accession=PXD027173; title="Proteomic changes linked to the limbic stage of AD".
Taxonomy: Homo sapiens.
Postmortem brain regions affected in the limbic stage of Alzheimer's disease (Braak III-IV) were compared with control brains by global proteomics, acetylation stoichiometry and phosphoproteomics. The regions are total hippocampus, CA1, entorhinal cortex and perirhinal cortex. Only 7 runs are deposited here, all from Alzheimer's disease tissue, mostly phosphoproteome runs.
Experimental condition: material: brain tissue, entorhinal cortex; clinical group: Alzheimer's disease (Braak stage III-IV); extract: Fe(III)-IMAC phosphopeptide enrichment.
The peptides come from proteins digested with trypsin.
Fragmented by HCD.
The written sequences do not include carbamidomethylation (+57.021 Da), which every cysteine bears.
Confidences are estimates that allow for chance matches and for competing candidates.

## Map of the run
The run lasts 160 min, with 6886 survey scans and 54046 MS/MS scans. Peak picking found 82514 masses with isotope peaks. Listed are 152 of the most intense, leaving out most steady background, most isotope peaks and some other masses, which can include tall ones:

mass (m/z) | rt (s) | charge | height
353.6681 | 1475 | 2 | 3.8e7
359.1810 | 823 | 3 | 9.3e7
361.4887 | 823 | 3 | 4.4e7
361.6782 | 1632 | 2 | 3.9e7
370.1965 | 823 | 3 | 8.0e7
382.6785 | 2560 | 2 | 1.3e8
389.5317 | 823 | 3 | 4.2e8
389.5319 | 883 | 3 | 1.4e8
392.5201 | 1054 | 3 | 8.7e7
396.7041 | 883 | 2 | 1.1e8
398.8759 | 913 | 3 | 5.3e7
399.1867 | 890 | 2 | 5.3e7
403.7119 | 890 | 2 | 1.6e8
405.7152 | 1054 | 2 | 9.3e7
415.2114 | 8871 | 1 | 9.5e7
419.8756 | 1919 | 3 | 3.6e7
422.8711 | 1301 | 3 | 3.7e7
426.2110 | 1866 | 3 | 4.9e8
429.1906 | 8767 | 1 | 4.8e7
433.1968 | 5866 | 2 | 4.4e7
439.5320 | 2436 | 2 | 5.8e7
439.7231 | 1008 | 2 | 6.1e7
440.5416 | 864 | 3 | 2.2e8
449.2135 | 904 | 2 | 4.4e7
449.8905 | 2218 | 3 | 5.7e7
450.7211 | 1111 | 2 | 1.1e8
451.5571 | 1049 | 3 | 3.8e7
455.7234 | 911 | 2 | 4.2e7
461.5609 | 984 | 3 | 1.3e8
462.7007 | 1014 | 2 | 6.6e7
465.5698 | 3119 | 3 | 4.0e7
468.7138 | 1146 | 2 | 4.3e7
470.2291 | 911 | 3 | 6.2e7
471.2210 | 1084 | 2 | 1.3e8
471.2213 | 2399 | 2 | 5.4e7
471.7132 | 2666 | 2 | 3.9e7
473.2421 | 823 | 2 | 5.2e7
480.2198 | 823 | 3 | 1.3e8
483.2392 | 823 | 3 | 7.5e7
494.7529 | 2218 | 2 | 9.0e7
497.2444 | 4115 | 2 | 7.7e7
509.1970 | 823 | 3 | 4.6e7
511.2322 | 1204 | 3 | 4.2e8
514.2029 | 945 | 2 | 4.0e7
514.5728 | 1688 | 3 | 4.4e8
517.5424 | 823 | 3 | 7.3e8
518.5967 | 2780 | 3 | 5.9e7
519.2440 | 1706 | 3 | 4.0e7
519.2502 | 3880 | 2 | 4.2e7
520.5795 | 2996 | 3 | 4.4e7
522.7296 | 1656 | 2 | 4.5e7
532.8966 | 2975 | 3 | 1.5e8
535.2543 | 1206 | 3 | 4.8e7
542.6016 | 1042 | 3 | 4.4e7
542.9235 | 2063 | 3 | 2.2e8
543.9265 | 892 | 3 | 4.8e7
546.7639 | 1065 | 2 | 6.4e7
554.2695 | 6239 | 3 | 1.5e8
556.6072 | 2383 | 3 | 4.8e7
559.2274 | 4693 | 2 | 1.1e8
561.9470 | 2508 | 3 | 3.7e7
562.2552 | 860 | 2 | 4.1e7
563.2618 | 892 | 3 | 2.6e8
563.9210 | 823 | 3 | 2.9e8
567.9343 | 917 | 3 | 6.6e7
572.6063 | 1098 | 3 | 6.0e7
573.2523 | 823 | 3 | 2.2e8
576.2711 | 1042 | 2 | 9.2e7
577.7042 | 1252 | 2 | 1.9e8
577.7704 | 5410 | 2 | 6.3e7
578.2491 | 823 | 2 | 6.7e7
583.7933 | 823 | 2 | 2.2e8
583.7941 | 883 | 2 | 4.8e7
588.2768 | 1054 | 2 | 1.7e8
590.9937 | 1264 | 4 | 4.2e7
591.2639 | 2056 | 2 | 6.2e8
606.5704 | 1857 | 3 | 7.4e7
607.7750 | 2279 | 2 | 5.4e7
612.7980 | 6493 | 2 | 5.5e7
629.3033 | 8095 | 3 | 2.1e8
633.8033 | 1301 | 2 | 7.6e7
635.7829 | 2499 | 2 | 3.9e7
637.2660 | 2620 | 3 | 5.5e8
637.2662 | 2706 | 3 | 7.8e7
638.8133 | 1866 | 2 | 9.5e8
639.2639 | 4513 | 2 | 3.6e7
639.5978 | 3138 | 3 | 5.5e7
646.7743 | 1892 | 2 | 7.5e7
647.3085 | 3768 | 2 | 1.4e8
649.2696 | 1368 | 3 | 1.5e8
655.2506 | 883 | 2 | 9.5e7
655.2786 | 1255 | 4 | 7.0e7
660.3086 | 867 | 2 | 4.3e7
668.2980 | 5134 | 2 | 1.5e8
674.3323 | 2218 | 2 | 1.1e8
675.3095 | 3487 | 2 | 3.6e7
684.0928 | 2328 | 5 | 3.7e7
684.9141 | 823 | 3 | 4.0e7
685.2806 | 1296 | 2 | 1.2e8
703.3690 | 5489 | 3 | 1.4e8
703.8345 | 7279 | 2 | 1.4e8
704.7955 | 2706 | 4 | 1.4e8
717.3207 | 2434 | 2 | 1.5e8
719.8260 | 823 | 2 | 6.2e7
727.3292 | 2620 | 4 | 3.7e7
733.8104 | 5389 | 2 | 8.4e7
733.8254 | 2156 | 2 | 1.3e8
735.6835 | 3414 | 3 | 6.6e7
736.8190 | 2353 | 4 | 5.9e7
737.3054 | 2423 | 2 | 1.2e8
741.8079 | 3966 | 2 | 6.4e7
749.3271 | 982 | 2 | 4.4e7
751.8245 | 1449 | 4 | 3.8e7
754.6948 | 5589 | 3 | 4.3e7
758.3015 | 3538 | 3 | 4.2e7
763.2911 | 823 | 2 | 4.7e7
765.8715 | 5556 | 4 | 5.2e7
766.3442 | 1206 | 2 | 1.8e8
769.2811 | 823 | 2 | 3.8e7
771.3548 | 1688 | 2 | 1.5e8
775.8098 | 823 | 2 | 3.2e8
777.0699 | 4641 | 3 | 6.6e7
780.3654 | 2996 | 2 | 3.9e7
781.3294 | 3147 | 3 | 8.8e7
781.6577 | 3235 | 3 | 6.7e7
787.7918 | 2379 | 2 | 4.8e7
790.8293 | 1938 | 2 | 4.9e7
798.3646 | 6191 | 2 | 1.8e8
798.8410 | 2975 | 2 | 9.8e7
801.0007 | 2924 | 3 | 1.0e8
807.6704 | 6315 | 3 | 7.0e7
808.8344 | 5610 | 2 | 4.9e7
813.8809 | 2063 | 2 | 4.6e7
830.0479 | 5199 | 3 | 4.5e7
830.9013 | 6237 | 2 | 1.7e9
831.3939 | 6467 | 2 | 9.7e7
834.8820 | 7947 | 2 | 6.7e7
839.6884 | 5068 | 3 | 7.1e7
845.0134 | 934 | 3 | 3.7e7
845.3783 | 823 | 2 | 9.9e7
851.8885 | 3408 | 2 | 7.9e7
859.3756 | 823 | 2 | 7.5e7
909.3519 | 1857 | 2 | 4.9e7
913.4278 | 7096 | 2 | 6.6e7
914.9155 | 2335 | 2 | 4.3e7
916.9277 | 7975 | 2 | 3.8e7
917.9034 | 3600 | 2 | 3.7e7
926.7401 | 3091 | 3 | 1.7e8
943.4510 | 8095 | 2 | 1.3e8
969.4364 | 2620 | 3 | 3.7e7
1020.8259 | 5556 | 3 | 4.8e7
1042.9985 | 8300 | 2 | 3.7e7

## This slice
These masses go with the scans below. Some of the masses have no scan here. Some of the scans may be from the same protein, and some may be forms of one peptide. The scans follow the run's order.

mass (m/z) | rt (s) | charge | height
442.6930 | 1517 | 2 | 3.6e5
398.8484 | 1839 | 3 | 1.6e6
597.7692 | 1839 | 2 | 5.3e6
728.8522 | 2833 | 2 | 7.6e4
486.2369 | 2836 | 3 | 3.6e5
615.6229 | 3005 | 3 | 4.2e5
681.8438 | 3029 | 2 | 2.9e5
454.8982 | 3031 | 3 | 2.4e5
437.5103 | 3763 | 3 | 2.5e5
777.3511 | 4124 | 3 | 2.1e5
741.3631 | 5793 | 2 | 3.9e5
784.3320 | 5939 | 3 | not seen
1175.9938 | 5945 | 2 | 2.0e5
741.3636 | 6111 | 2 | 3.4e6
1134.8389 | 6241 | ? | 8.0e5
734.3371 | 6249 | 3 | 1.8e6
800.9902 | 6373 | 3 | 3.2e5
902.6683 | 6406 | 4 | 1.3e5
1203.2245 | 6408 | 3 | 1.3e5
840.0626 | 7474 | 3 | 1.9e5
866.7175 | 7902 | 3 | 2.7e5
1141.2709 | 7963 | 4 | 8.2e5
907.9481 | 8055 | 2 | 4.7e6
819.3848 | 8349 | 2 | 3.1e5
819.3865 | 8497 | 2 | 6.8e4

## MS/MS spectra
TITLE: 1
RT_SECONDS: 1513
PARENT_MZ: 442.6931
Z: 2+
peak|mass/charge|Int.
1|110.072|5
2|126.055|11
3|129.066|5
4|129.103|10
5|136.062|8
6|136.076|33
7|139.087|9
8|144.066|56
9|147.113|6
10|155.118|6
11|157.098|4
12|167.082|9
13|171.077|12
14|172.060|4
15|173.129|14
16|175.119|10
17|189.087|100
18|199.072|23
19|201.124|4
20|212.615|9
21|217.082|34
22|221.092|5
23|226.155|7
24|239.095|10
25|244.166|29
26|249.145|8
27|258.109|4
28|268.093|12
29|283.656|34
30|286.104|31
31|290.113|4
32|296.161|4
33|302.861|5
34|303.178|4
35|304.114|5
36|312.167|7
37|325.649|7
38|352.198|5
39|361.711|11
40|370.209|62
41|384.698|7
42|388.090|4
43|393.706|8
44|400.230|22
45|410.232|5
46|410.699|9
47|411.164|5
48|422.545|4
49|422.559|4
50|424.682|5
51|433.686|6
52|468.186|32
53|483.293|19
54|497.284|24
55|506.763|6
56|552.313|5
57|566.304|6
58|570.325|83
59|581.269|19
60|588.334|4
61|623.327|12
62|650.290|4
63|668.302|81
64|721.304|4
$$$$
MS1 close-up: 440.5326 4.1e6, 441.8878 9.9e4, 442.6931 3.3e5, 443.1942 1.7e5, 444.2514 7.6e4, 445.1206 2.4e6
Best match: DTSLGS[Phospho]PK
Conf.: almost certain, 99%
Source protein: GATOR1 complex protein DEPDC5 (DEPDC5, O75140)
Peaks accounted for: a_2 189.09, y_6-H3PO4 570.33, y_6 668.30, y_4-H3PO4 370.21, b_2 217.08, y_4 468.19, b_3-H2O 286.10, y_2 244.17, b_2-H2O 199.07, y_5-H3PO4 483.29, y_5 581.27, internal-SL-CO 173.13, y_1-H2O 129.10, p-H3PO4^2 393.71, y_2-H2O 226.16, y_6-H2O^2 325.65, y_1 147.11, p-H2O^2 433.69, y_3 411.16, b_3 304.11, y_6-H2O 650.29, internal-SL 201.12

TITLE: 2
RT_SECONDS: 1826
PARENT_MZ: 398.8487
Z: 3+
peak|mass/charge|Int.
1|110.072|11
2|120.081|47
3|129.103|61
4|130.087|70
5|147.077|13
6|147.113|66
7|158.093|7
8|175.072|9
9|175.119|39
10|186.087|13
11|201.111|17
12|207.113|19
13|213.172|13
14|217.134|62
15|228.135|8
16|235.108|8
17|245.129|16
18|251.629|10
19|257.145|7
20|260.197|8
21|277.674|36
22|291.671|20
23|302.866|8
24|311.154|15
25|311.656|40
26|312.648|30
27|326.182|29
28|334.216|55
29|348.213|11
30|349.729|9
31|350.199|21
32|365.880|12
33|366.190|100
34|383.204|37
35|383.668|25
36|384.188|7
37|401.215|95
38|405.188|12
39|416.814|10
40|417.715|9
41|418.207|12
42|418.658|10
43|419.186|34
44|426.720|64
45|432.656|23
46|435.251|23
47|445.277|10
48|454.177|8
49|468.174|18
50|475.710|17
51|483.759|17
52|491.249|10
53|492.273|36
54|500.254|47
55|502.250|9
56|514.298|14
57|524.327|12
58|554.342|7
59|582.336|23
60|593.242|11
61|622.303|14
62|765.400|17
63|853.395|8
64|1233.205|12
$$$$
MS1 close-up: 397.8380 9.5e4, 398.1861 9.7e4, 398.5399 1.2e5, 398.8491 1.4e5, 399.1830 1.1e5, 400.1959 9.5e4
Best match: PFSNS[Phospho]HNALK
Conf.: almost certain, 99%
Source protein: Creatine kinase B-type (CKB, P12277)
Peaks accounted for: p-H3PO4^3 366.19, y_1-NH3 130.09, y_1 147.11, y_8-H3PO4^2 426.72, a_2 217.13, y_1-H2O 129.10, imm F 120.08, y_9-H3PO4^2 500.25, y_7-H3PO4^2 383.20, b_8-H3PO4^2 419.19, y_6-H3PO4^2 326.18, b_7-H3PO4^2 383.67, b_7^2 432.66, y_5 582.34, y_5^2 291.67, internal-FS-CO 207.11, b_8^2 468.17, y_8^2 475.71, y_7-H3PO4 765.40, b_2 245.13, internal-NA 186.09, imm H 110.07, y_4 445.28, y_2 260.20, internal-FS 235.11, internal-NA-CO 158.09

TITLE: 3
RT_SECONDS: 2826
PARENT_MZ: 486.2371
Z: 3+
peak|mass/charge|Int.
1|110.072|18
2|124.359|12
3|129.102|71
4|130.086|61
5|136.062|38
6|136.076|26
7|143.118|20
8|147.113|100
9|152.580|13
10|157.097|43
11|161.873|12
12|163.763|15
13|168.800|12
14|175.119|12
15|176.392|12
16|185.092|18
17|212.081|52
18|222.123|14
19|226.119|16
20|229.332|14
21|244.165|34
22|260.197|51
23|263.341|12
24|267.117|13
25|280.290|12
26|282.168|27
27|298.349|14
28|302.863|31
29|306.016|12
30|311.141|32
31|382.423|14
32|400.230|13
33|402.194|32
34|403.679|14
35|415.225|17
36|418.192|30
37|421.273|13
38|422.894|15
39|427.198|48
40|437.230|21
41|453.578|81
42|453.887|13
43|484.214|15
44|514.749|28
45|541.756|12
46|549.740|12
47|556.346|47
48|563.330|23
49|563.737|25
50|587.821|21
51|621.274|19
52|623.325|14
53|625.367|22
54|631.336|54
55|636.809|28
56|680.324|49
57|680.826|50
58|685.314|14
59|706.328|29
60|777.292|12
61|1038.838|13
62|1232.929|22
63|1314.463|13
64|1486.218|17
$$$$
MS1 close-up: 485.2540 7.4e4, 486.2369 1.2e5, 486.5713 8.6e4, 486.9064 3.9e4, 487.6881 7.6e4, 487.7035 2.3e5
Best match: PSNANHLS[Phospho]PQALK
Conf.: almost certain, 99%
Source protein: AP-4 complex accessory subunit RUSC2 (RUSC2, Q8N2Y8)
Peaks accounted for: y_1 147.11, p-H3PO4^3 453.58, y_1-H2O 129.10, y_1-NH3 130.09, y_12-H3PO4^2 631.34, y_2 260.20, y_12^2 isotope 680.83, y_12^2 680.32, y_5 556.35, a_2 157.10, b_8-H3PO4^2 402.19, b_6^2 311.14, b_10-H3PO4^2 514.75, y_11^2 636.81, b_10^2 563.74, y_6-H3PO4 625.37, y_11-H3PO4^2 587.82, b_6 621.27, b_2 185.09, imm H 110.07, internal-PQ 226.12, b_5 484.21, y_12^3 453.89

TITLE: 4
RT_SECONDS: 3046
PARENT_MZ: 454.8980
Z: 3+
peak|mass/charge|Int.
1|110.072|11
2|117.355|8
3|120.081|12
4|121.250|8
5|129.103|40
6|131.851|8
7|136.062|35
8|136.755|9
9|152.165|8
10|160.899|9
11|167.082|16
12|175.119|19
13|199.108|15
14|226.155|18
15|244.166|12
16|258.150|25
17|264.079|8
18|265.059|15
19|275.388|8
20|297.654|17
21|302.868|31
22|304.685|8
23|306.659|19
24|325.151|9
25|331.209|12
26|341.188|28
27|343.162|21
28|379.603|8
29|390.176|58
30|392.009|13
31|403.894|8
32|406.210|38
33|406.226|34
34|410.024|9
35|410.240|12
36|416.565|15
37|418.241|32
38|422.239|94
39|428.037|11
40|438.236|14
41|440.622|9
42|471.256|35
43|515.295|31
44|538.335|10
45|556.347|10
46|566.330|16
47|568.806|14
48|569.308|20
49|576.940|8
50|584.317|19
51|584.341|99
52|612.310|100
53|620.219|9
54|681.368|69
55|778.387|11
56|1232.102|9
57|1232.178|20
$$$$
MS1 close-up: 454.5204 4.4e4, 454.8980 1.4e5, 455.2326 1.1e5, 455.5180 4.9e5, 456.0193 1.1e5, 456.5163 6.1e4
Best match: KPTGSLPS[Phospho]PSGVR
Conf.: almost certain, 99%
Source protein: Echinoderm microtubule-associated protein-like 1 (EML1, O00423)
Peaks accounted for: b_6 584.34, p-H3PO4^3 422.24, y_7-H3PO4 681.37, y_7^2 390.18, b_5 471.26, y_4 418.24, y_5 515.30, y_7-H3PO4^2 341.19, y_5^2 258.15, internal-PTGS 343.16, y_12-H3PO4^2 isotope 569.31, y_6-H3PO4 584.32, y_1 175.12, b_2 226.16, b_6-H2O 566.33, internal-PS[Phospho] 265.06, internal-PT 199.11, y_12-H3PO4^2 568.81, y_3 331.21, a_6 556.35

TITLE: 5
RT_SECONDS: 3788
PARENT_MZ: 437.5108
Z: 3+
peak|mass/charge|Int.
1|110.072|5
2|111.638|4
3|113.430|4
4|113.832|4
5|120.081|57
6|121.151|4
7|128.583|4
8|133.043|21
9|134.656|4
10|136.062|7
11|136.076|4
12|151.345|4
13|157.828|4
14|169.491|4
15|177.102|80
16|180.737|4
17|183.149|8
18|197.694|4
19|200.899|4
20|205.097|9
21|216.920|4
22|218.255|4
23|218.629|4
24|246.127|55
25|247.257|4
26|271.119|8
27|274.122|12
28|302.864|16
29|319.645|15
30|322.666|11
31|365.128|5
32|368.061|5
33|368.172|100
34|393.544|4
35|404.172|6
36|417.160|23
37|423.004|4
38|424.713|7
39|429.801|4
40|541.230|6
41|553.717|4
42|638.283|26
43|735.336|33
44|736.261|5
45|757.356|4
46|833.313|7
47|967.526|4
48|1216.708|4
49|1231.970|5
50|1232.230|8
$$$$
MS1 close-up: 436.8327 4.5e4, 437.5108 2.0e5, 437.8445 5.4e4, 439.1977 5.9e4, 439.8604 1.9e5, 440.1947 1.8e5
Best match: GFCLPPHCS[Phospho]R
Conf.: almost certain, 99%
Source protein: Creatine kinase B-type (CKB, P12277)
Peaks accounted for: y_6-H3PO4^2 368.17, a_2 177.10, imm F 120.08, internal-CL-CO 246.13, y_6-H3PO4 735.34, y_5-H3PO4 638.28, y_6^2 417.16, imm C(cam) 133.04, y_5-H3PO4^2 319.65, internal-CL 274.12, b_2 205.10, y_4-H3PO4^2 271.12, y_7-H3PO4^2 424.71, y_6 833.31, y_4-H3PO4 541.23, y_3-H3PO4 404.17, b_3 365.13, y_5 736.26, imm H 110.07, y_8^2 553.72

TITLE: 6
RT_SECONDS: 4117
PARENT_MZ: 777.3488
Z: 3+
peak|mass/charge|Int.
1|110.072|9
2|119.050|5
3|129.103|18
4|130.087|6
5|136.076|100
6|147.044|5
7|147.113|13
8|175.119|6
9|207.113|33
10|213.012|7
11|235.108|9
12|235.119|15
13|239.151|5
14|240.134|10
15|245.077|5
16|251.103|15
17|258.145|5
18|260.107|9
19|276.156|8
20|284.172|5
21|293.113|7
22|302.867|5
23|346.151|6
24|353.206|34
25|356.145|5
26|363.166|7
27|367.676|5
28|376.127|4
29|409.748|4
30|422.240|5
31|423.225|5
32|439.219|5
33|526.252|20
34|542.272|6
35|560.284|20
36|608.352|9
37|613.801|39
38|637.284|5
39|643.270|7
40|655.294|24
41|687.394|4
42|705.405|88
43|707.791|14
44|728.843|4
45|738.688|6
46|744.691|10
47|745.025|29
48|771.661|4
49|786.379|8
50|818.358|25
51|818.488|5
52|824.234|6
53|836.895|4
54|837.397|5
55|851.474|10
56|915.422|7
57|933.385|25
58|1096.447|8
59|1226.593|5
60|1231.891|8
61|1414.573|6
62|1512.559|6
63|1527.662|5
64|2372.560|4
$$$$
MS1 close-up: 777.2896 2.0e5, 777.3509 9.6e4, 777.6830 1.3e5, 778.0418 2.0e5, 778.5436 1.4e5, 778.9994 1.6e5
Best match: HPEPVPEEGS[Phospho]EDELPPQVHK
Conf.: almost certain, 99%
Source protein: Autophagy-related protein 9A (ATG9A, Q7Z3C6)
Peaks accounted for: y_6 705.41, y_6^2 353.21, b_5 560.28, y_1-H2O 129.10, b_2 235.12, b_13-H3PO4^2 707.79, y_1 147.11, p-H3PO4^3 744.69, y_5 608.35, imm H 110.07, b_7 786.38, b_12-H3PO4^2 643.27, b_8 915.42, b_13-H3PO4 1414.57, b_5-H2O 542.27, b_13 1512.56, y_1-NH3 130.09, b_3-H2O 346.15, internal-PEE 356.15, b_14-H3PO4 1527.66, y_7 818.49, y_15-H3PO4^2 isotope 837.40, y_2 284.17, internal-PEPV 423.23, internal-PPQV 422.24, y_7^2 409.75, y_15-H3PO4^2 836.90

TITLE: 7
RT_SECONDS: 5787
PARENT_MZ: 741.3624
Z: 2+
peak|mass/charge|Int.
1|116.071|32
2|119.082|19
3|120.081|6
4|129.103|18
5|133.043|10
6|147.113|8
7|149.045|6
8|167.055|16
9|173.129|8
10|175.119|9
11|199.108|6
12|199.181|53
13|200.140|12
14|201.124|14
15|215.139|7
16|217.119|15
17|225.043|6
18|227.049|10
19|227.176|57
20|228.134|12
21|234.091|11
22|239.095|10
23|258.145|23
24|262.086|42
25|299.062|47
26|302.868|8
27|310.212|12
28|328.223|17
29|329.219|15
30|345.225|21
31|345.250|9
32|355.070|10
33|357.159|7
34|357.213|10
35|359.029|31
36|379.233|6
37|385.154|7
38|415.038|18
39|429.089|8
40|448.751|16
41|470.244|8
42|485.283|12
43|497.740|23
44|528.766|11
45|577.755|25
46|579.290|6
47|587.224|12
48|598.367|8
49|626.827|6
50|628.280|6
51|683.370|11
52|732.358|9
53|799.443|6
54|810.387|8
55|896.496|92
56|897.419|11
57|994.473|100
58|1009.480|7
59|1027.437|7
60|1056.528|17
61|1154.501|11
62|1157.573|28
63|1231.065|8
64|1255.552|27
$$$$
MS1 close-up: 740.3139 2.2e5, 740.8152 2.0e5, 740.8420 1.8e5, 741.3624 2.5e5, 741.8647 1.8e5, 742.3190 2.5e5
Best match: ILTCPSNLGT[Phospho]GLR
Conf.: almost certain, 99%
Source protein: Creatine kinase B-type (CKB, P12277) (or a close relative)
Peaks accounted for: y_9 994.47, y_9-H3PO4 896.50, b_2 227.18, a_2 199.18, internal-TC 262.09, y_11-H3PO4 1157.57, y_11 1255.55, y_10^2 577.76, y_9^2 497.74, y_3 345.23, y_10-H3PO4 1056.53, b_3 328.22, y_9-H3PO4^2 448.75, y_5-H3PO4 485.28, internal-NL-CO 200.14, internal-NL 228.13, b_3-H2O 310.21, y_10-H3PO4^2 528.77, internal-TC-CO 234.09, y_8 897.42, y_10 1154.50, imm C(cam) 133.04, y_1 175.12, p-H2O^2 732.36, y_7 810.39, b_4-H2O 470.24, y_6-H3PO4 598.37, internal-LT 215.14, y_11-H3PO4^2 579.29, y_11^2 628.28, y_8-H3PO4 799.44

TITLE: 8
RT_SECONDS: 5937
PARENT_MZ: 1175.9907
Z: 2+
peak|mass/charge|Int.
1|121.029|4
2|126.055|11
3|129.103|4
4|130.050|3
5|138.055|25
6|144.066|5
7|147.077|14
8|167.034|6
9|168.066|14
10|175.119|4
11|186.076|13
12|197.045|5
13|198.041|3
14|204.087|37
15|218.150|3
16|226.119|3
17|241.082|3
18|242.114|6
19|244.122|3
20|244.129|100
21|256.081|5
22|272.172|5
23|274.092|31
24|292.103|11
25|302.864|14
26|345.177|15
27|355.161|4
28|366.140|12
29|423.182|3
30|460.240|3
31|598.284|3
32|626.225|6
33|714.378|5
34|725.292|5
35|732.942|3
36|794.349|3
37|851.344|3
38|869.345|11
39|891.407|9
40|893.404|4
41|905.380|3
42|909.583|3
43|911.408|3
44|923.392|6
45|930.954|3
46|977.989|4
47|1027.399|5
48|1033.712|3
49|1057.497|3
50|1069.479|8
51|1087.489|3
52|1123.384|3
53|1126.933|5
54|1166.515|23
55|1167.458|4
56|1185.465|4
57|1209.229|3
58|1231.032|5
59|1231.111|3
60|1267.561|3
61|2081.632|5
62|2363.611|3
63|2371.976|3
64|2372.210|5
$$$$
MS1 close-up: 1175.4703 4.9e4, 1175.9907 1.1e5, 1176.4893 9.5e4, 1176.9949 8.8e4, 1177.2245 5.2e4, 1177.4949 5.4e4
Best match: TASISSS[Phospho]PSEGTPTVGSYGCTPQ
Conf.: about even, 55%
Runners-up: TASISS[Phospho]SPSEGTPTVGSYGCTPQ, less likely, 20%; TASISSSPS[Phospho]EGTPTVGSYGCTPQ, less likely, 15%
The peaks do not settle the modification site.
Source protein: La-related protein 1 (LARP1, Q6PKG0)
Peaks accounted for (first sequence): y_2 244.13, y_11 1166.52, y_3 345.18, y_1 147.08, y_8 869.35, b_3-H2O 242.11, y_6 725.29, b_10 1027.40, b_12 1185.47, b_5 460.24, b_12-H3PO4 1087.49, y_2-H2O 226.12, y_1-NH3 130.05, y_12 1267.56

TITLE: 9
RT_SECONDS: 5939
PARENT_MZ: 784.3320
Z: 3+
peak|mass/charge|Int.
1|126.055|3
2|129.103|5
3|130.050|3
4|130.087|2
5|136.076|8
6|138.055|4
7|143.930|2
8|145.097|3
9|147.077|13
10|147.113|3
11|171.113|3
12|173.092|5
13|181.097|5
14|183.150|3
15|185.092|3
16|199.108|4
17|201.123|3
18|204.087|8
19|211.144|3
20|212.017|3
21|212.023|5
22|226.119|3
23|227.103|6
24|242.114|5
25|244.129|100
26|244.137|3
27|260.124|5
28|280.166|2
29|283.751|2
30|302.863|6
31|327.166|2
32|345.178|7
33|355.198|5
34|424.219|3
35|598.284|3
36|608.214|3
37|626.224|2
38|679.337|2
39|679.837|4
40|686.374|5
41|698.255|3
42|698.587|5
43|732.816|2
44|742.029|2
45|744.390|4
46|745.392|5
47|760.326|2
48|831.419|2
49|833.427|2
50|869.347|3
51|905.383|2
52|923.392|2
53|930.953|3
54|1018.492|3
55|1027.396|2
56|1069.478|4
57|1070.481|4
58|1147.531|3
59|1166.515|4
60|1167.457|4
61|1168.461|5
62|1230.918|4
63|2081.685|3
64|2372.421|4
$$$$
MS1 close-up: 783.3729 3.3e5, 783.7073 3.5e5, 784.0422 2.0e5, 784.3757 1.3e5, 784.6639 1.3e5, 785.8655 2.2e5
Best match: TASISSS[Phospho]PSEGTPTVGSYGCTPQ
Conf.: about even, 55%
Runners-up: TASISSSPS[Phospho]EGTPTVGSYGCTPQ, less likely, 15%; TASISS[Phospho]SPSEGTPTVGSYGCTPQ, less likely, 10%; TASIS[Phospho]SSPSEGTPTVGSYGCTPQ, less likely, 5%
The peaks do not settle the modification site.
Source protein: La-related protein 1 (LARP1, Q6PKG0)
Peaks accounted for (first sequence): y_2 244.13, y_1 147.08, imm Y 136.08, y_3 345.18, y_2-NH3 227.10, b_3 260.12, b_2 173.09, b_4-H2O 355.20, b_12-H2O isotope 1168.46, internal-TP-H2O 181.10, b_3-H2O 242.11, b_12-H2O 1167.46, y_11 1166.52, internal-TP 199.11, y_8 869.35, y_1-NH3 130.05, internal-SI 201.12, y_2-H2O 226.12, a_2 145.10, internal-PS 185.09, internal-TP-CO 171.11, y_3-H2O 327.17, b_10 1027.40

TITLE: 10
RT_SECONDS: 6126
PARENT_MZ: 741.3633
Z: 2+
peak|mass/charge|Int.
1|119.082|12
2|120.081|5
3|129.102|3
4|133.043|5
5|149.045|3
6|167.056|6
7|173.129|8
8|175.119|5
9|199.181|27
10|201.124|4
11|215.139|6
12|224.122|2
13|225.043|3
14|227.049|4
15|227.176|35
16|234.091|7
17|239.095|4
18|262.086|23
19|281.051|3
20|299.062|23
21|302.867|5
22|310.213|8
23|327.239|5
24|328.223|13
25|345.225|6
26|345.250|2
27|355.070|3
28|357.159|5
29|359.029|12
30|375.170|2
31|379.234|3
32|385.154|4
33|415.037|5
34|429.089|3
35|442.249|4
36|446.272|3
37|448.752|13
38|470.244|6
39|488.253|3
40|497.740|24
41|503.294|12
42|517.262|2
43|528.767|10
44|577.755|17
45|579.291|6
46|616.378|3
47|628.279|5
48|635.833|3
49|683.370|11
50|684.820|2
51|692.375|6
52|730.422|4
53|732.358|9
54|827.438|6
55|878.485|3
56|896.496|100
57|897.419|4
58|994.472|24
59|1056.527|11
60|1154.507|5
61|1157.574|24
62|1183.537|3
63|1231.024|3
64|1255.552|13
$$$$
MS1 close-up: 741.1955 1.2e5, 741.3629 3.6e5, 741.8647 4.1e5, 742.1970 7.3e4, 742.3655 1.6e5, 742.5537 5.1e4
Same precursor as scan 7, but 6 min later. A modification may sit on another residue here, which would move the fragments between the two sites. The peaks in common include scan 7's y_3, y_8, y_9, y_9^2, y_10, y_10^2, y_11 and y_11^2.
Best match: ILTCPS[Phospho]NLGTGLR
Conf.: almost certain, 99%
Source protein: Creatine kinase B-type (CKB, P12277) (or a close relative)
Peaks accounted for: y_9-H3PO4 896.50, b_2 227.18, a_2 199.18, y_9 994.47, y_9^2 497.74, y_11-H3PO4 1157.57, internal-TC 262.09, y_10^2 577.76, y_11 1255.55, y_9-H3PO4^2 448.75, b_3 328.22, y_5 503.29, y_10-H3PO4 1056.53, y_10-H3PO4^2 528.77, p-H2O^2 732.36, b_3-H2O 310.21, internal-TC-CO 234.09, b_4-H2O 470.24, internal-LT 215.14, y_11-H3PO4^2 579.29, y_3 345.23, p-H3PO4^2 692.38, internal-LTC-H2O 357.16, y_1 175.12, y_10 1154.51, imm C(cam) 133.04, y_11^2 628.28, y_8 897.42, y_7 730.42, y_6 616.38, b_4 488.25, y_4 446.27, y_12-H3PO4^2 635.83, internal-LTC 375.17, y_12^2 684.82

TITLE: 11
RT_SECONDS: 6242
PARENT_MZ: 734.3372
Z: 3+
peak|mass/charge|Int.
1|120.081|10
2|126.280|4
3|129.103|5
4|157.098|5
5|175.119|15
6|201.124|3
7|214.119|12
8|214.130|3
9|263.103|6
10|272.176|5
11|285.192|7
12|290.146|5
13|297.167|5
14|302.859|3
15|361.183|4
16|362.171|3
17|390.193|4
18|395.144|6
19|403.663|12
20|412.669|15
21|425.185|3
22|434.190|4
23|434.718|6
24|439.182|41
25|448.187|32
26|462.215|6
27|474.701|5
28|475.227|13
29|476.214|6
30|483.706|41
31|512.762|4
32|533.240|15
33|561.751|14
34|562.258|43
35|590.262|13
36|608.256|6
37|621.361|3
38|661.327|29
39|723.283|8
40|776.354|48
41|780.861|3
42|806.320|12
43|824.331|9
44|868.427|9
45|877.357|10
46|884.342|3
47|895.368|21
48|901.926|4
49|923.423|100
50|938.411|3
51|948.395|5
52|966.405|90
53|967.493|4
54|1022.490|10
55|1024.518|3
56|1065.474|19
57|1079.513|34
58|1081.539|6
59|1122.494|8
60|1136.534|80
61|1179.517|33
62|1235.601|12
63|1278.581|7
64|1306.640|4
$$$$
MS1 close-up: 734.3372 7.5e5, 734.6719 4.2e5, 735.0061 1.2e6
Best match: RGT[Phospho]GGVDTAAVGGVFDVSNADR
Conf.: almost certain, 99%
Source protein: Creatine kinase B-type (CKB, P12277)
Peaks accounted for: y_8 923.42, b_10 966.41, y_11 1136.53, y_7 776.35, y_5 562.26, b_9-H2O^2 439.18, b_10^2 483.71, y_10 1079.51, b_13 1179.52, b_9^2 448.19, y_6 661.33, b_9 895.37, b_11 1065.47, b_8^2 412.67, b_11^2 533.24, y_1 175.12, b_12^2 561.75, b_13^2 590.26, y_4 475.23, b_8-H2O 806.32, y_12 1235.60, b_8-H2O^2 403.66, internal-GGV 214.12, b_9-H2O 877.36, imm F 120.08, y_9 1022.49, b_8 824.33, b_10-H3PO4 868.43, b_7 723.28, b_12 1122.49, b_14 1278.58, y_8^2 462.22, b_3 395.14, b_13-H3PO4 1081.54, b_6 608.26, internal-FD 263.10, b_10-H3PO4^2 434.72, internal-GV-CO 129.10, internal-GV 157.10, b_10-H2O^2 474.70, b_10-H2O 948.40, b_3-H3PO4 297.17, y_2 290.15, y_3 361.18, b_11-H3PO4 967.49, y_13 1306.64, b_12-H3PO4^2 512.76, b_2 214.13, b_12-H3PO4 1024.52, a_10 938.41, internal-VFD 362.17

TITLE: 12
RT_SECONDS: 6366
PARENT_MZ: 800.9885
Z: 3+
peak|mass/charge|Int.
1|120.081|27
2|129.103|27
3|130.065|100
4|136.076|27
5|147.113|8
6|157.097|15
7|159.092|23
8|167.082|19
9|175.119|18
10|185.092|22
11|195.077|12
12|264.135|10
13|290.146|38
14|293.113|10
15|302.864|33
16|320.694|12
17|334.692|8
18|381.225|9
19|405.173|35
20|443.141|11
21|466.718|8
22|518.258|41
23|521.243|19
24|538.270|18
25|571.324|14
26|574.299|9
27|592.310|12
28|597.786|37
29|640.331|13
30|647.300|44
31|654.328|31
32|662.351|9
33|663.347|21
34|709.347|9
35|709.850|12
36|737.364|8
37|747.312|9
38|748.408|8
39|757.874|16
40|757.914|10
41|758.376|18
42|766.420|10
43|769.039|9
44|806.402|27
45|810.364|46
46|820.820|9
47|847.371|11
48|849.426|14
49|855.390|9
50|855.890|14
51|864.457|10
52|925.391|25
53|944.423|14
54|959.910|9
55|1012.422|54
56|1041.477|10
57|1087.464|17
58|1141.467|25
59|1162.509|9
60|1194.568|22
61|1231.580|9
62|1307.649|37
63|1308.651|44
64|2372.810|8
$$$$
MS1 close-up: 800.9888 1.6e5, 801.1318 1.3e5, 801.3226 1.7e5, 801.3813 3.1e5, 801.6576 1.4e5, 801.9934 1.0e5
Best match: KNTFTAWS[Phospho]DEESDYEIDDR
Conf.: almost certain, 99%
Source protein: La-related protein 1 (LARP1, Q6PKG0)
Peaks accounted for: y_8 1012.42, y_6 810.36, y_5 647.30, y_4 518.26, y_2 290.15, y_3 405.17, imm F 120.08, imm Y 136.08, y_9 1141.47, y_7 925.39, imm W 159.09, b_6 663.35, y_1 175.12, b_7 849.43, b_5 592.31, b_13-H3PO4^2 747.31, y_13-H3PO4^2 820.82, b_5-H2O 574.30, b_10-H3PO4 1162.51

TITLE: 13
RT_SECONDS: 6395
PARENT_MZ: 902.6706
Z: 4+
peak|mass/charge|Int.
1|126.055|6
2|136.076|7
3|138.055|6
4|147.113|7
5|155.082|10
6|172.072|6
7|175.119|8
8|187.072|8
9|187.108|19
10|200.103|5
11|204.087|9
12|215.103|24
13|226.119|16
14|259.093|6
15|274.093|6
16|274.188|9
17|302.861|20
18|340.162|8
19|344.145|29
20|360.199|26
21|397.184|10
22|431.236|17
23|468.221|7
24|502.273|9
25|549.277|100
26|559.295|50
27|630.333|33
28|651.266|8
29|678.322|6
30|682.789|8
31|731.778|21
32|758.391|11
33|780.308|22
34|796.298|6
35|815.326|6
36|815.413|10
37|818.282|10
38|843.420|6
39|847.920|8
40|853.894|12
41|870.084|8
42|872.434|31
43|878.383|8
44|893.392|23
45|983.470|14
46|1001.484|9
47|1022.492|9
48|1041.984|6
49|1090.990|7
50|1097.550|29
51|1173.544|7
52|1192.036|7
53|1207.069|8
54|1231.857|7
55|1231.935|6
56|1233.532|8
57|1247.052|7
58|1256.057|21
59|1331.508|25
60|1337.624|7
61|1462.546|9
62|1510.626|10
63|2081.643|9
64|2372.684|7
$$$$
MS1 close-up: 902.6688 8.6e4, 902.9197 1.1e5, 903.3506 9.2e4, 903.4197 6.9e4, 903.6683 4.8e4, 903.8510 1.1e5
Best match: ES[Phospho]PRPLQLPGAEGPAISDGEEGGGEPGAGGGAAGAAGAGR
Conf.: highly likely, 90%
Source protein: La-related protein 1 (LARP1, Q6PKG0)
Peaks accounted for: y_15^2 549.28, y_7 559.30, y_8 630.33, y_12 872.43, y_15 1097.55, y_4 360.20, b_25^2 1256.06, y_5 431.24, internal-PGA 226.12, b_8-H2O 983.47, y_10 758.39, y_11 815.41, internal-PG 155.08, internal-PGAGGG 397.18, b_8 1001.48, y_6 502.27, internal-PGAGG 340.16, internal-EG 187.07, y_1 175.12, b_25-H3PO4^2 1207.07, b_25-H2O^2 1247.05, b_12-H2O 1337.62, internal-EE 259.09, b_12^2 678.32, internal-GGG 172.07, internal-GAA 200.10

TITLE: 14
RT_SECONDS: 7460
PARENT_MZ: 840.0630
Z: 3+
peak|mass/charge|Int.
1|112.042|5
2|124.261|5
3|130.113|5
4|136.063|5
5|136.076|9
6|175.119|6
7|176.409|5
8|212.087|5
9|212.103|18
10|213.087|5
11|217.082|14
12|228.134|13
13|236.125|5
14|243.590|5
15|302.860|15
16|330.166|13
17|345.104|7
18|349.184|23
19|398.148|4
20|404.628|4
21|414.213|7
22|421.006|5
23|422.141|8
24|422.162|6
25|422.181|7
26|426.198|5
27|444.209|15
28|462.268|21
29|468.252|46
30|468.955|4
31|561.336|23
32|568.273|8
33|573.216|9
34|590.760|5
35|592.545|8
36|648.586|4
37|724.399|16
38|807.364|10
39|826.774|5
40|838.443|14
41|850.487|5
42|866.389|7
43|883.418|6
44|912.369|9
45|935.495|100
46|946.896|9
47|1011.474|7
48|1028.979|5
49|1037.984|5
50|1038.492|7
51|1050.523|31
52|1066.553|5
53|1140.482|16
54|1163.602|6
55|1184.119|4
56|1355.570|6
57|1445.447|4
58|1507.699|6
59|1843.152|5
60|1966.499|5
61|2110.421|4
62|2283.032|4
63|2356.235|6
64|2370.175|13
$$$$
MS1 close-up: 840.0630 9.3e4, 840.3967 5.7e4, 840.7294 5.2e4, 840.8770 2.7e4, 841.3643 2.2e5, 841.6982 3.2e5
Best match: TDLNPDNLQGGDDLDPNYVLSSR
Conf.: almost certain, 99%
Source protein: Creatine kinase B-type (CKB, P12277)
Peaks accounted for: y_8 935.50, y_8^2 468.25, y_9 1050.52, y_3 349.18, y_5 561.34, y_4 462.27, internal-NP 212.10, y_6 724.40, b_4 444.21, y_7 838.44, b_2 217.08, internal-LN 228.13, b_3 330.17, imm Y 136.08, internal-PDNLQ 568.27, b_8-NH3 866.39, b_9 1011.47, internal-GGDD 345.10, y_19^2 isotope 1038.49, b_13 1355.57, y_10 1163.60, y_14 1507.70, y_1 175.12, b_8 883.42, internal-PD 213.09, y_19-H2O^2 1028.98, b_4-H2O 426.20, y_19^2 1037.98

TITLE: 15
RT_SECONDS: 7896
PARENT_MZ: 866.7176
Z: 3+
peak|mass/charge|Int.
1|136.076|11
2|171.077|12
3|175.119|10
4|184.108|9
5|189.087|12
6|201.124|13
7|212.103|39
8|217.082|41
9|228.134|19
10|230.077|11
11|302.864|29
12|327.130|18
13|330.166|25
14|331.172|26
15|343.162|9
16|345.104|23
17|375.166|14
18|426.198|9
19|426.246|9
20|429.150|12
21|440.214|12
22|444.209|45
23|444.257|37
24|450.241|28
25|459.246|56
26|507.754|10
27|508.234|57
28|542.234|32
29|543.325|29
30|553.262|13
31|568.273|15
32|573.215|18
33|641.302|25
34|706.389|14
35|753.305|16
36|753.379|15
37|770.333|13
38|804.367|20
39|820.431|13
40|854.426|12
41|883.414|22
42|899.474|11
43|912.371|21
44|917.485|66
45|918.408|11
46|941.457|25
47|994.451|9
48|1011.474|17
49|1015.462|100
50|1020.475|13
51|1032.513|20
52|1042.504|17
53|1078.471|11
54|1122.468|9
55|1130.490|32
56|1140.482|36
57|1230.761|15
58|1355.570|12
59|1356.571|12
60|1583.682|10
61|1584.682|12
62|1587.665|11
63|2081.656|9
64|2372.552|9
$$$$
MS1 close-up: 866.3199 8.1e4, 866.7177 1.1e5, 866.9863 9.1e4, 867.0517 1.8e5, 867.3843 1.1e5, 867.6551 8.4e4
Relative to scan 14, this peptide measures about 79.96 Da heavier. Recurring here: that scan's b_2, b_3, b_4, b_8, b_9, b_13 and y_1. Shifted by that mass: that scan's y_3 to 429.15, y_4 to 542.23, y_5 to 641.30, y_6 to 804.37, y_7 to 918.41.
Best match: TDLNPDNLQGGDDLDPNYVLSS[Phospho]R
Conf.: about even, 60%
Runners-up: TDLNPDNLQGGDDLDPNYVLS[Phospho]SR, less likely, 35%
The peaks do not settle the modification site.
Source protein: Creatine kinase B-type (CKB, P12277)
Peaks accounted for (first sequence): y_8 1015.46, y_8-H3PO4 917.49, y_8^2 508.23, y_8-H3PO4^2 459.25, b_4 444.21, b_2 217.08, internal-NP 212.10, y_4-H3PO4 444.26, y_9 1130.49, y_4 542.23, y_5-H3PO4 543.33, y_3-H3PO4 331.17, y_5 641.30, b_3 330.17, internal-GGDD 345.10, b_8 883.41, y_9-H3PO4 1032.51, y_6 804.37, internal-LN 228.13, internal-NPD 327.13, b_9 1011.47, b_7-NH3 753.31, internal-PDNLQ 568.27, internal-PNY 375.17, y_6-H3PO4 706.39, internal-LS 201.12, b_7 770.33, y_7-H3PO4 820.43, y_3 429.15, b_13 isotope 1356.57, a_2 189.09, b_13 1355.57, b_15 isotope 1584.68, internal-DLNP 440.21, imm Y 136.08, internal-DN 230.08, y_7 918.41, y_14 1587.67, y_1 175.12, b_15 1583.68, b_9-NH3 994.45, internal-NP-CO 184.11, internal-DLN 343.16, b_4-H2O 426.20

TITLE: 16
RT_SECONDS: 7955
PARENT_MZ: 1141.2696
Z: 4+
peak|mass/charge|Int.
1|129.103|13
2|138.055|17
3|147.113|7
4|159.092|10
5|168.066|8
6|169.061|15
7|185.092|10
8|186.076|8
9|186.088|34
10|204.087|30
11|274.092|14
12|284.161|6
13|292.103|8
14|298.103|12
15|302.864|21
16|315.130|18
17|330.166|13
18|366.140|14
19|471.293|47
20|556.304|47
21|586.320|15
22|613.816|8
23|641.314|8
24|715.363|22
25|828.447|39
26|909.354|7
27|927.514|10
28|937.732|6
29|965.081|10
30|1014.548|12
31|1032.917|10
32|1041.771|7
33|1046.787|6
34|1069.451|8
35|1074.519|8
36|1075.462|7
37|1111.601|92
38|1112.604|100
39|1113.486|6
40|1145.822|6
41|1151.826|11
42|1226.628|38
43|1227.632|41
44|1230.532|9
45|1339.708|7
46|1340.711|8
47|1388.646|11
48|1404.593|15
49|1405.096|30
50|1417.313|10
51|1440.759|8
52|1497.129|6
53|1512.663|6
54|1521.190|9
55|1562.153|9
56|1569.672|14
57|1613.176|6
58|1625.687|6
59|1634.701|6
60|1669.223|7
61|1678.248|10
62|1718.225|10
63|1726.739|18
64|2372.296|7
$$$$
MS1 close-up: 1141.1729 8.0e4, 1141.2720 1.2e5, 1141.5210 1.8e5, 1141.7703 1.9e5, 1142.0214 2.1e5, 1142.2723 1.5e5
Best match: GQEPNDTNQYLKPPSRPS[Phospho]PDSSESDWETLDPSVLEDPNLK
Conf.: about even, 50%
Runners-up: GQEPNDTNQYLKPPS[Phospho]RPSPDSSESDWETLDPSVLEDPNLK, less likely, 10%; GQEPNDTNQYLKPPSRPSPDS[Phospho]SESDWETLDPSVLEDPNLK, less likely, 10%; GQEPNDTNQYLKPPSRPSPDSS[Phospho]ESDWETLDPSVLEDPNLK, less likely, 10%
The peaks do not settle the modification site.
Source protein: Late secretory pathway protein AVL9 homolog (AVL9, Q8NBF6), if the peptide is right
Peaks accounted for (first sequence): y_10 isotope 1112.60, y_10 1111.60, y_4 471.29, y_10^2 556.30, y_11 isotope 1227.63, y_7 828.45, y_11 1226.63, b_2 186.09, y_6 715.36, b_3 315.13, y_5 586.32, b_2-NH3 169.06, y_1-H2O 129.10, internal-TLD 330.17, y_9 1014.55, b_3-NH3 298.10, b_12 1388.65, y_8 927.51, internal-PS 185.09, imm W 159.09, y_11^2 613.82, y_12 isotope 1340.71, y_13 1440.76, internal-PSVLED 641.31, y_1 147.11, y_12 1339.71, internal-PSV 284.16, b_26^2 1497.13, b_27-H3PO4^2 1512.66

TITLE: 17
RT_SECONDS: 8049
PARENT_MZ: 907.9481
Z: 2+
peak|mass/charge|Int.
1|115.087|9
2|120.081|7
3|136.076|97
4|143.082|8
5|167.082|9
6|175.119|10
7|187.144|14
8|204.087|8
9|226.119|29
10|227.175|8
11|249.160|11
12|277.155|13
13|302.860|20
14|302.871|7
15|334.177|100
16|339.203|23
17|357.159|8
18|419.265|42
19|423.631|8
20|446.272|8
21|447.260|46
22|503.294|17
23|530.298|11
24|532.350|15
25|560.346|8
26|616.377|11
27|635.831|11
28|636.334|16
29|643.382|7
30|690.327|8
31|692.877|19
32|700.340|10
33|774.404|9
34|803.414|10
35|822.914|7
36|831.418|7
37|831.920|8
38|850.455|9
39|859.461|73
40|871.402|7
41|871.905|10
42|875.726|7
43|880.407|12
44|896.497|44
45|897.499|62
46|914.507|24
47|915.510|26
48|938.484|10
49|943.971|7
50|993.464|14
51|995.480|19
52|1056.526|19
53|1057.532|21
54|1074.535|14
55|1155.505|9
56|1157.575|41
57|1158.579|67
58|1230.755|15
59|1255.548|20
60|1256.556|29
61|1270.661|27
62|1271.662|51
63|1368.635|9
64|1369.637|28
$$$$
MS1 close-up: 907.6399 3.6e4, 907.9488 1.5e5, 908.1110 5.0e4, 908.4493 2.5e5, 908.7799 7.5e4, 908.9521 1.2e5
Relative to scan 10, this peptide measures about 333.17 Da heavier. Recurring here: that scan's y_1, y_4, y_5, y_6 and y_11. Shifted by that mass: that scan's b_2 to 560.35 (b_5 here).
Best match: LGYILT[Phospho]CPSNLGTGLR
Conf.: highly likely, 90%
Runners-up: LGYILTCPS[Phospho]NLGTGLR, less likely, 5%
The peaks do not settle the modification site.
Source protein: Creatine kinase B-type (CKB, P12277) (or a close relative)
Peaks accounted for (first sequence): b_3 334.18, imm Y 136.08, b_4 447.26, y_9-H2O 896.50, a_4 419.27, y_11-H3PO4 1157.58, y_11 isotope 1256.56, y_12-H3PO4 1270.66, y_9 isotope 915.51, y_9 914.51, y_10-H2O isotope 1057.53, y_11 1255.55, y_10-H2O 1056.53, y_5 503.29, y_12-H3PO4^2 isotope 636.33, a_5 532.35, y_10 1074.54, internal-YI 277.16, y_12-H3PO4^2 635.83, internal-YI-CO 249.16, y_6 616.38, b_7-H3PO4 803.41, y_1 175.12, y_12 1368.64, y_4 446.27, internal-IL 227.18, b_5 560.35, b_6-H3PO4 643.38

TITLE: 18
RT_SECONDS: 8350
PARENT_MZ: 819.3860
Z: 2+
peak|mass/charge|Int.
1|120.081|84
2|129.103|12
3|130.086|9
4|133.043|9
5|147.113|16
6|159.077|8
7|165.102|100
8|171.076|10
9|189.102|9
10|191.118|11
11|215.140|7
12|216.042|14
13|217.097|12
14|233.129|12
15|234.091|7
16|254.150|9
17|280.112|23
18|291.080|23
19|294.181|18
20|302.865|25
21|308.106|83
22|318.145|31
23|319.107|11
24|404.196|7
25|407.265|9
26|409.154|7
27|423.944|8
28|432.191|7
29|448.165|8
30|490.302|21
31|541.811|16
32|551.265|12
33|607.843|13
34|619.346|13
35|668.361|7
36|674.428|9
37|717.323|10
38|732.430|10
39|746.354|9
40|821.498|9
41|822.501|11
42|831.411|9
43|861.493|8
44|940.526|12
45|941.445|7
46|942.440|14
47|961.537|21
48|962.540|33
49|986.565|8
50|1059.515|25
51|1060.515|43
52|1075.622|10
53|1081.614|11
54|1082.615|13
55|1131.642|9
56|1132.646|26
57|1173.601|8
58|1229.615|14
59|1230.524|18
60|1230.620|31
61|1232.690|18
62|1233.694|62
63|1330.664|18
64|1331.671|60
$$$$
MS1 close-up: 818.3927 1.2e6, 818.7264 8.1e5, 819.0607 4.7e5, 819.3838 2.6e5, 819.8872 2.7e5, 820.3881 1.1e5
Best match: FCTGLTQIET[Phospho]LFK
Conf.: almost certain, 99%
Source protein: Creatine kinase B-type (CKB, P12277)
Peaks accounted for: imm F 120.08, b_2 308.11, y_8 1059.52, a_2 280.11, y_4-H3PO4 490.30, y_8-H3PO4 961.54, y_11-H3PO4 1232.69, y_11 1330.66, y_2 294.18, y_1 147.11, y_10 1229.62, y_5-H3PO4 619.35, y_1-H2O 129.10, internal-CTG 319.11, y_6-H3PO4 732.43, y_5 717.32, y_10-H3PO4 1131.64, y_3 407.27, imm C(cam) 133.04, y_1-NH3 130.09, b_4-H2O 448.17, internal-CTGL 432.19, b_3 409.15, y_7-NH3 941.45

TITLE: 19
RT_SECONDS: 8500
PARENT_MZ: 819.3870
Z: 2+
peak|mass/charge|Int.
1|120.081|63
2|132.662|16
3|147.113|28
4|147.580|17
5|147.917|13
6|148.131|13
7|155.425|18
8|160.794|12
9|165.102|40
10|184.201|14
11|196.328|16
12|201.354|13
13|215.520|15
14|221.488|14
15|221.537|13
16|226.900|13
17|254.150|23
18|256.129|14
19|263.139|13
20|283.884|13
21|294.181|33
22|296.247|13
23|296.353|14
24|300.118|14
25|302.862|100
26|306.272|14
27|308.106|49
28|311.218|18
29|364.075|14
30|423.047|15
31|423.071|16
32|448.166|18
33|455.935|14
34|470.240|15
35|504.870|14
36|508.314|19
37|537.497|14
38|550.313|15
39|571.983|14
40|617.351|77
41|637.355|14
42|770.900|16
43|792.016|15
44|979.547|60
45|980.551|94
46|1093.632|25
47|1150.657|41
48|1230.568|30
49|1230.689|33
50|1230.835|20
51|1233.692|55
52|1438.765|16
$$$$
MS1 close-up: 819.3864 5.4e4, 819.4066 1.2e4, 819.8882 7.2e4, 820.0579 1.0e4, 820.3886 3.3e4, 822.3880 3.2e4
The same precursor as scan 18, but 2 min later. A modification may sit on another residue here, which would move the fragments between the two sites. Recurring here: scan 18's b_2, y_1 and y_2.
Best match: FCT[Phospho]GLTQIETLFK
Conf.: almost certain, 99%
Source protein: Creatine kinase B-type (CKB, P12277)
Peaks accounted for: imm F 120.08, y_8 979.55, b_2 308.11, y_2 294.18, y_1 147.11, y_4 508.31, b_4-H3PO4 448.17, y_5 637.36

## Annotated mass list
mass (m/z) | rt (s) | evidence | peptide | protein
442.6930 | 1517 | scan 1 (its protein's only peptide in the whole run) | DTSLGS[Phospho]PK | DEPDC5 (rests on one peptide)
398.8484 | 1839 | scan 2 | PFSNS[Phospho]HNALK | CKB
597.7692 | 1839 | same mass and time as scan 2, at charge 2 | PFSNS[Phospho]HNALK | CKB
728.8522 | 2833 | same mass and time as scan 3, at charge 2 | PSNANHLS[Phospho]PQALK | RUSC2
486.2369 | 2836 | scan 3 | PSNANHLS[Phospho]PQALK | RUSC2
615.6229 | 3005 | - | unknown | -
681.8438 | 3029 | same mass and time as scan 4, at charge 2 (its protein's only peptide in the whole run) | KPTGSLPS[Phospho]PSGVR | EML1 (rests on one peptide)
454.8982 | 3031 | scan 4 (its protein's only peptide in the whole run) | KPTGSLPS[Phospho]PSGVR | EML1 (rests on one peptide)
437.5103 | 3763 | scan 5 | GFCLPPHCS[Phospho]R | CKB
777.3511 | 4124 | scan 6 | HPEPVPEEGS[Phospho]EDELPPQVHK | ATG9A
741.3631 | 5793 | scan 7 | ILTCPSNLGT[Phospho]GLR | CKB (or a close relative)
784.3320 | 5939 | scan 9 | TASISSS[Phospho]PSEGTPTVGSYGCTPQ (site uncertain) | LARP1
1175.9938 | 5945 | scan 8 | TASISSS[Phospho]PSEGTPTVGSYGCTPQ (site uncertain) | LARP1
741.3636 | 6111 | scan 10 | ILTCPS[Phospho]NLGTGLR | CKB (or a close relative)
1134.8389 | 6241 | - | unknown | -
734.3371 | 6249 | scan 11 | RGT[Phospho]GGVDTAAVGGVFDVSNADR | CKB
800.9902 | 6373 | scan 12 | KNTFTAWS[Phospho]DEESDYEIDDR | LARP1
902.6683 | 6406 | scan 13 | ES[Phospho]PRPLQLPGAEGPAISDGEEGGGEPGAGGGAAGAAGAGR | LARP1
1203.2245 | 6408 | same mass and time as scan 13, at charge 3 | ES[Phospho]PRPLQLPGAEGPAISDGEEGGGEPGAGGGAAGAAGAGR | LARP1
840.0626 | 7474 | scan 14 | TDLNPDNLQGGDDLDPNYVLSSR | CKB
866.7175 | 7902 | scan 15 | TDLNPDNLQGGDDLDPNYVLSS[Phospho]R (site uncertain) | CKB
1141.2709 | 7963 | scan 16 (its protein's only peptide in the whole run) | GQEPNDTNQYLKPPSRPS[Phospho]PDSSESDWETLDPSVLEDPNLK (only a guess) | AVL9, if the peptide is right (rests on one peptide)
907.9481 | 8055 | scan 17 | LGYILT[Phospho]CPSNLGTGLR (site uncertain) | CKB (or a close relative)
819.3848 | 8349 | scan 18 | FCTGLTQIET[Phospho]LFK | CKB
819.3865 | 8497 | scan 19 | FCT[Phospho]GLTQIETLFK | CKB

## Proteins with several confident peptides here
- Scans 2, 5, 7, 10, 11, 14, 15, 17, 18 and 19: 7 peptides of Creatine kinase B-type (CKB, P12277). These scans cover residues 2-11, 108-130, 139-148, 253-265, 277-292 and 320-341 of its 381 residues. 2 of the peptides could also come from a close relative.
- Scans 8, 9, 12 and 13: 3 peptides of La-related protein 1 (LARP1, Q6PKG0). These scans cover residues 74-113, 620-638 and 845-867 of its 1096 residues.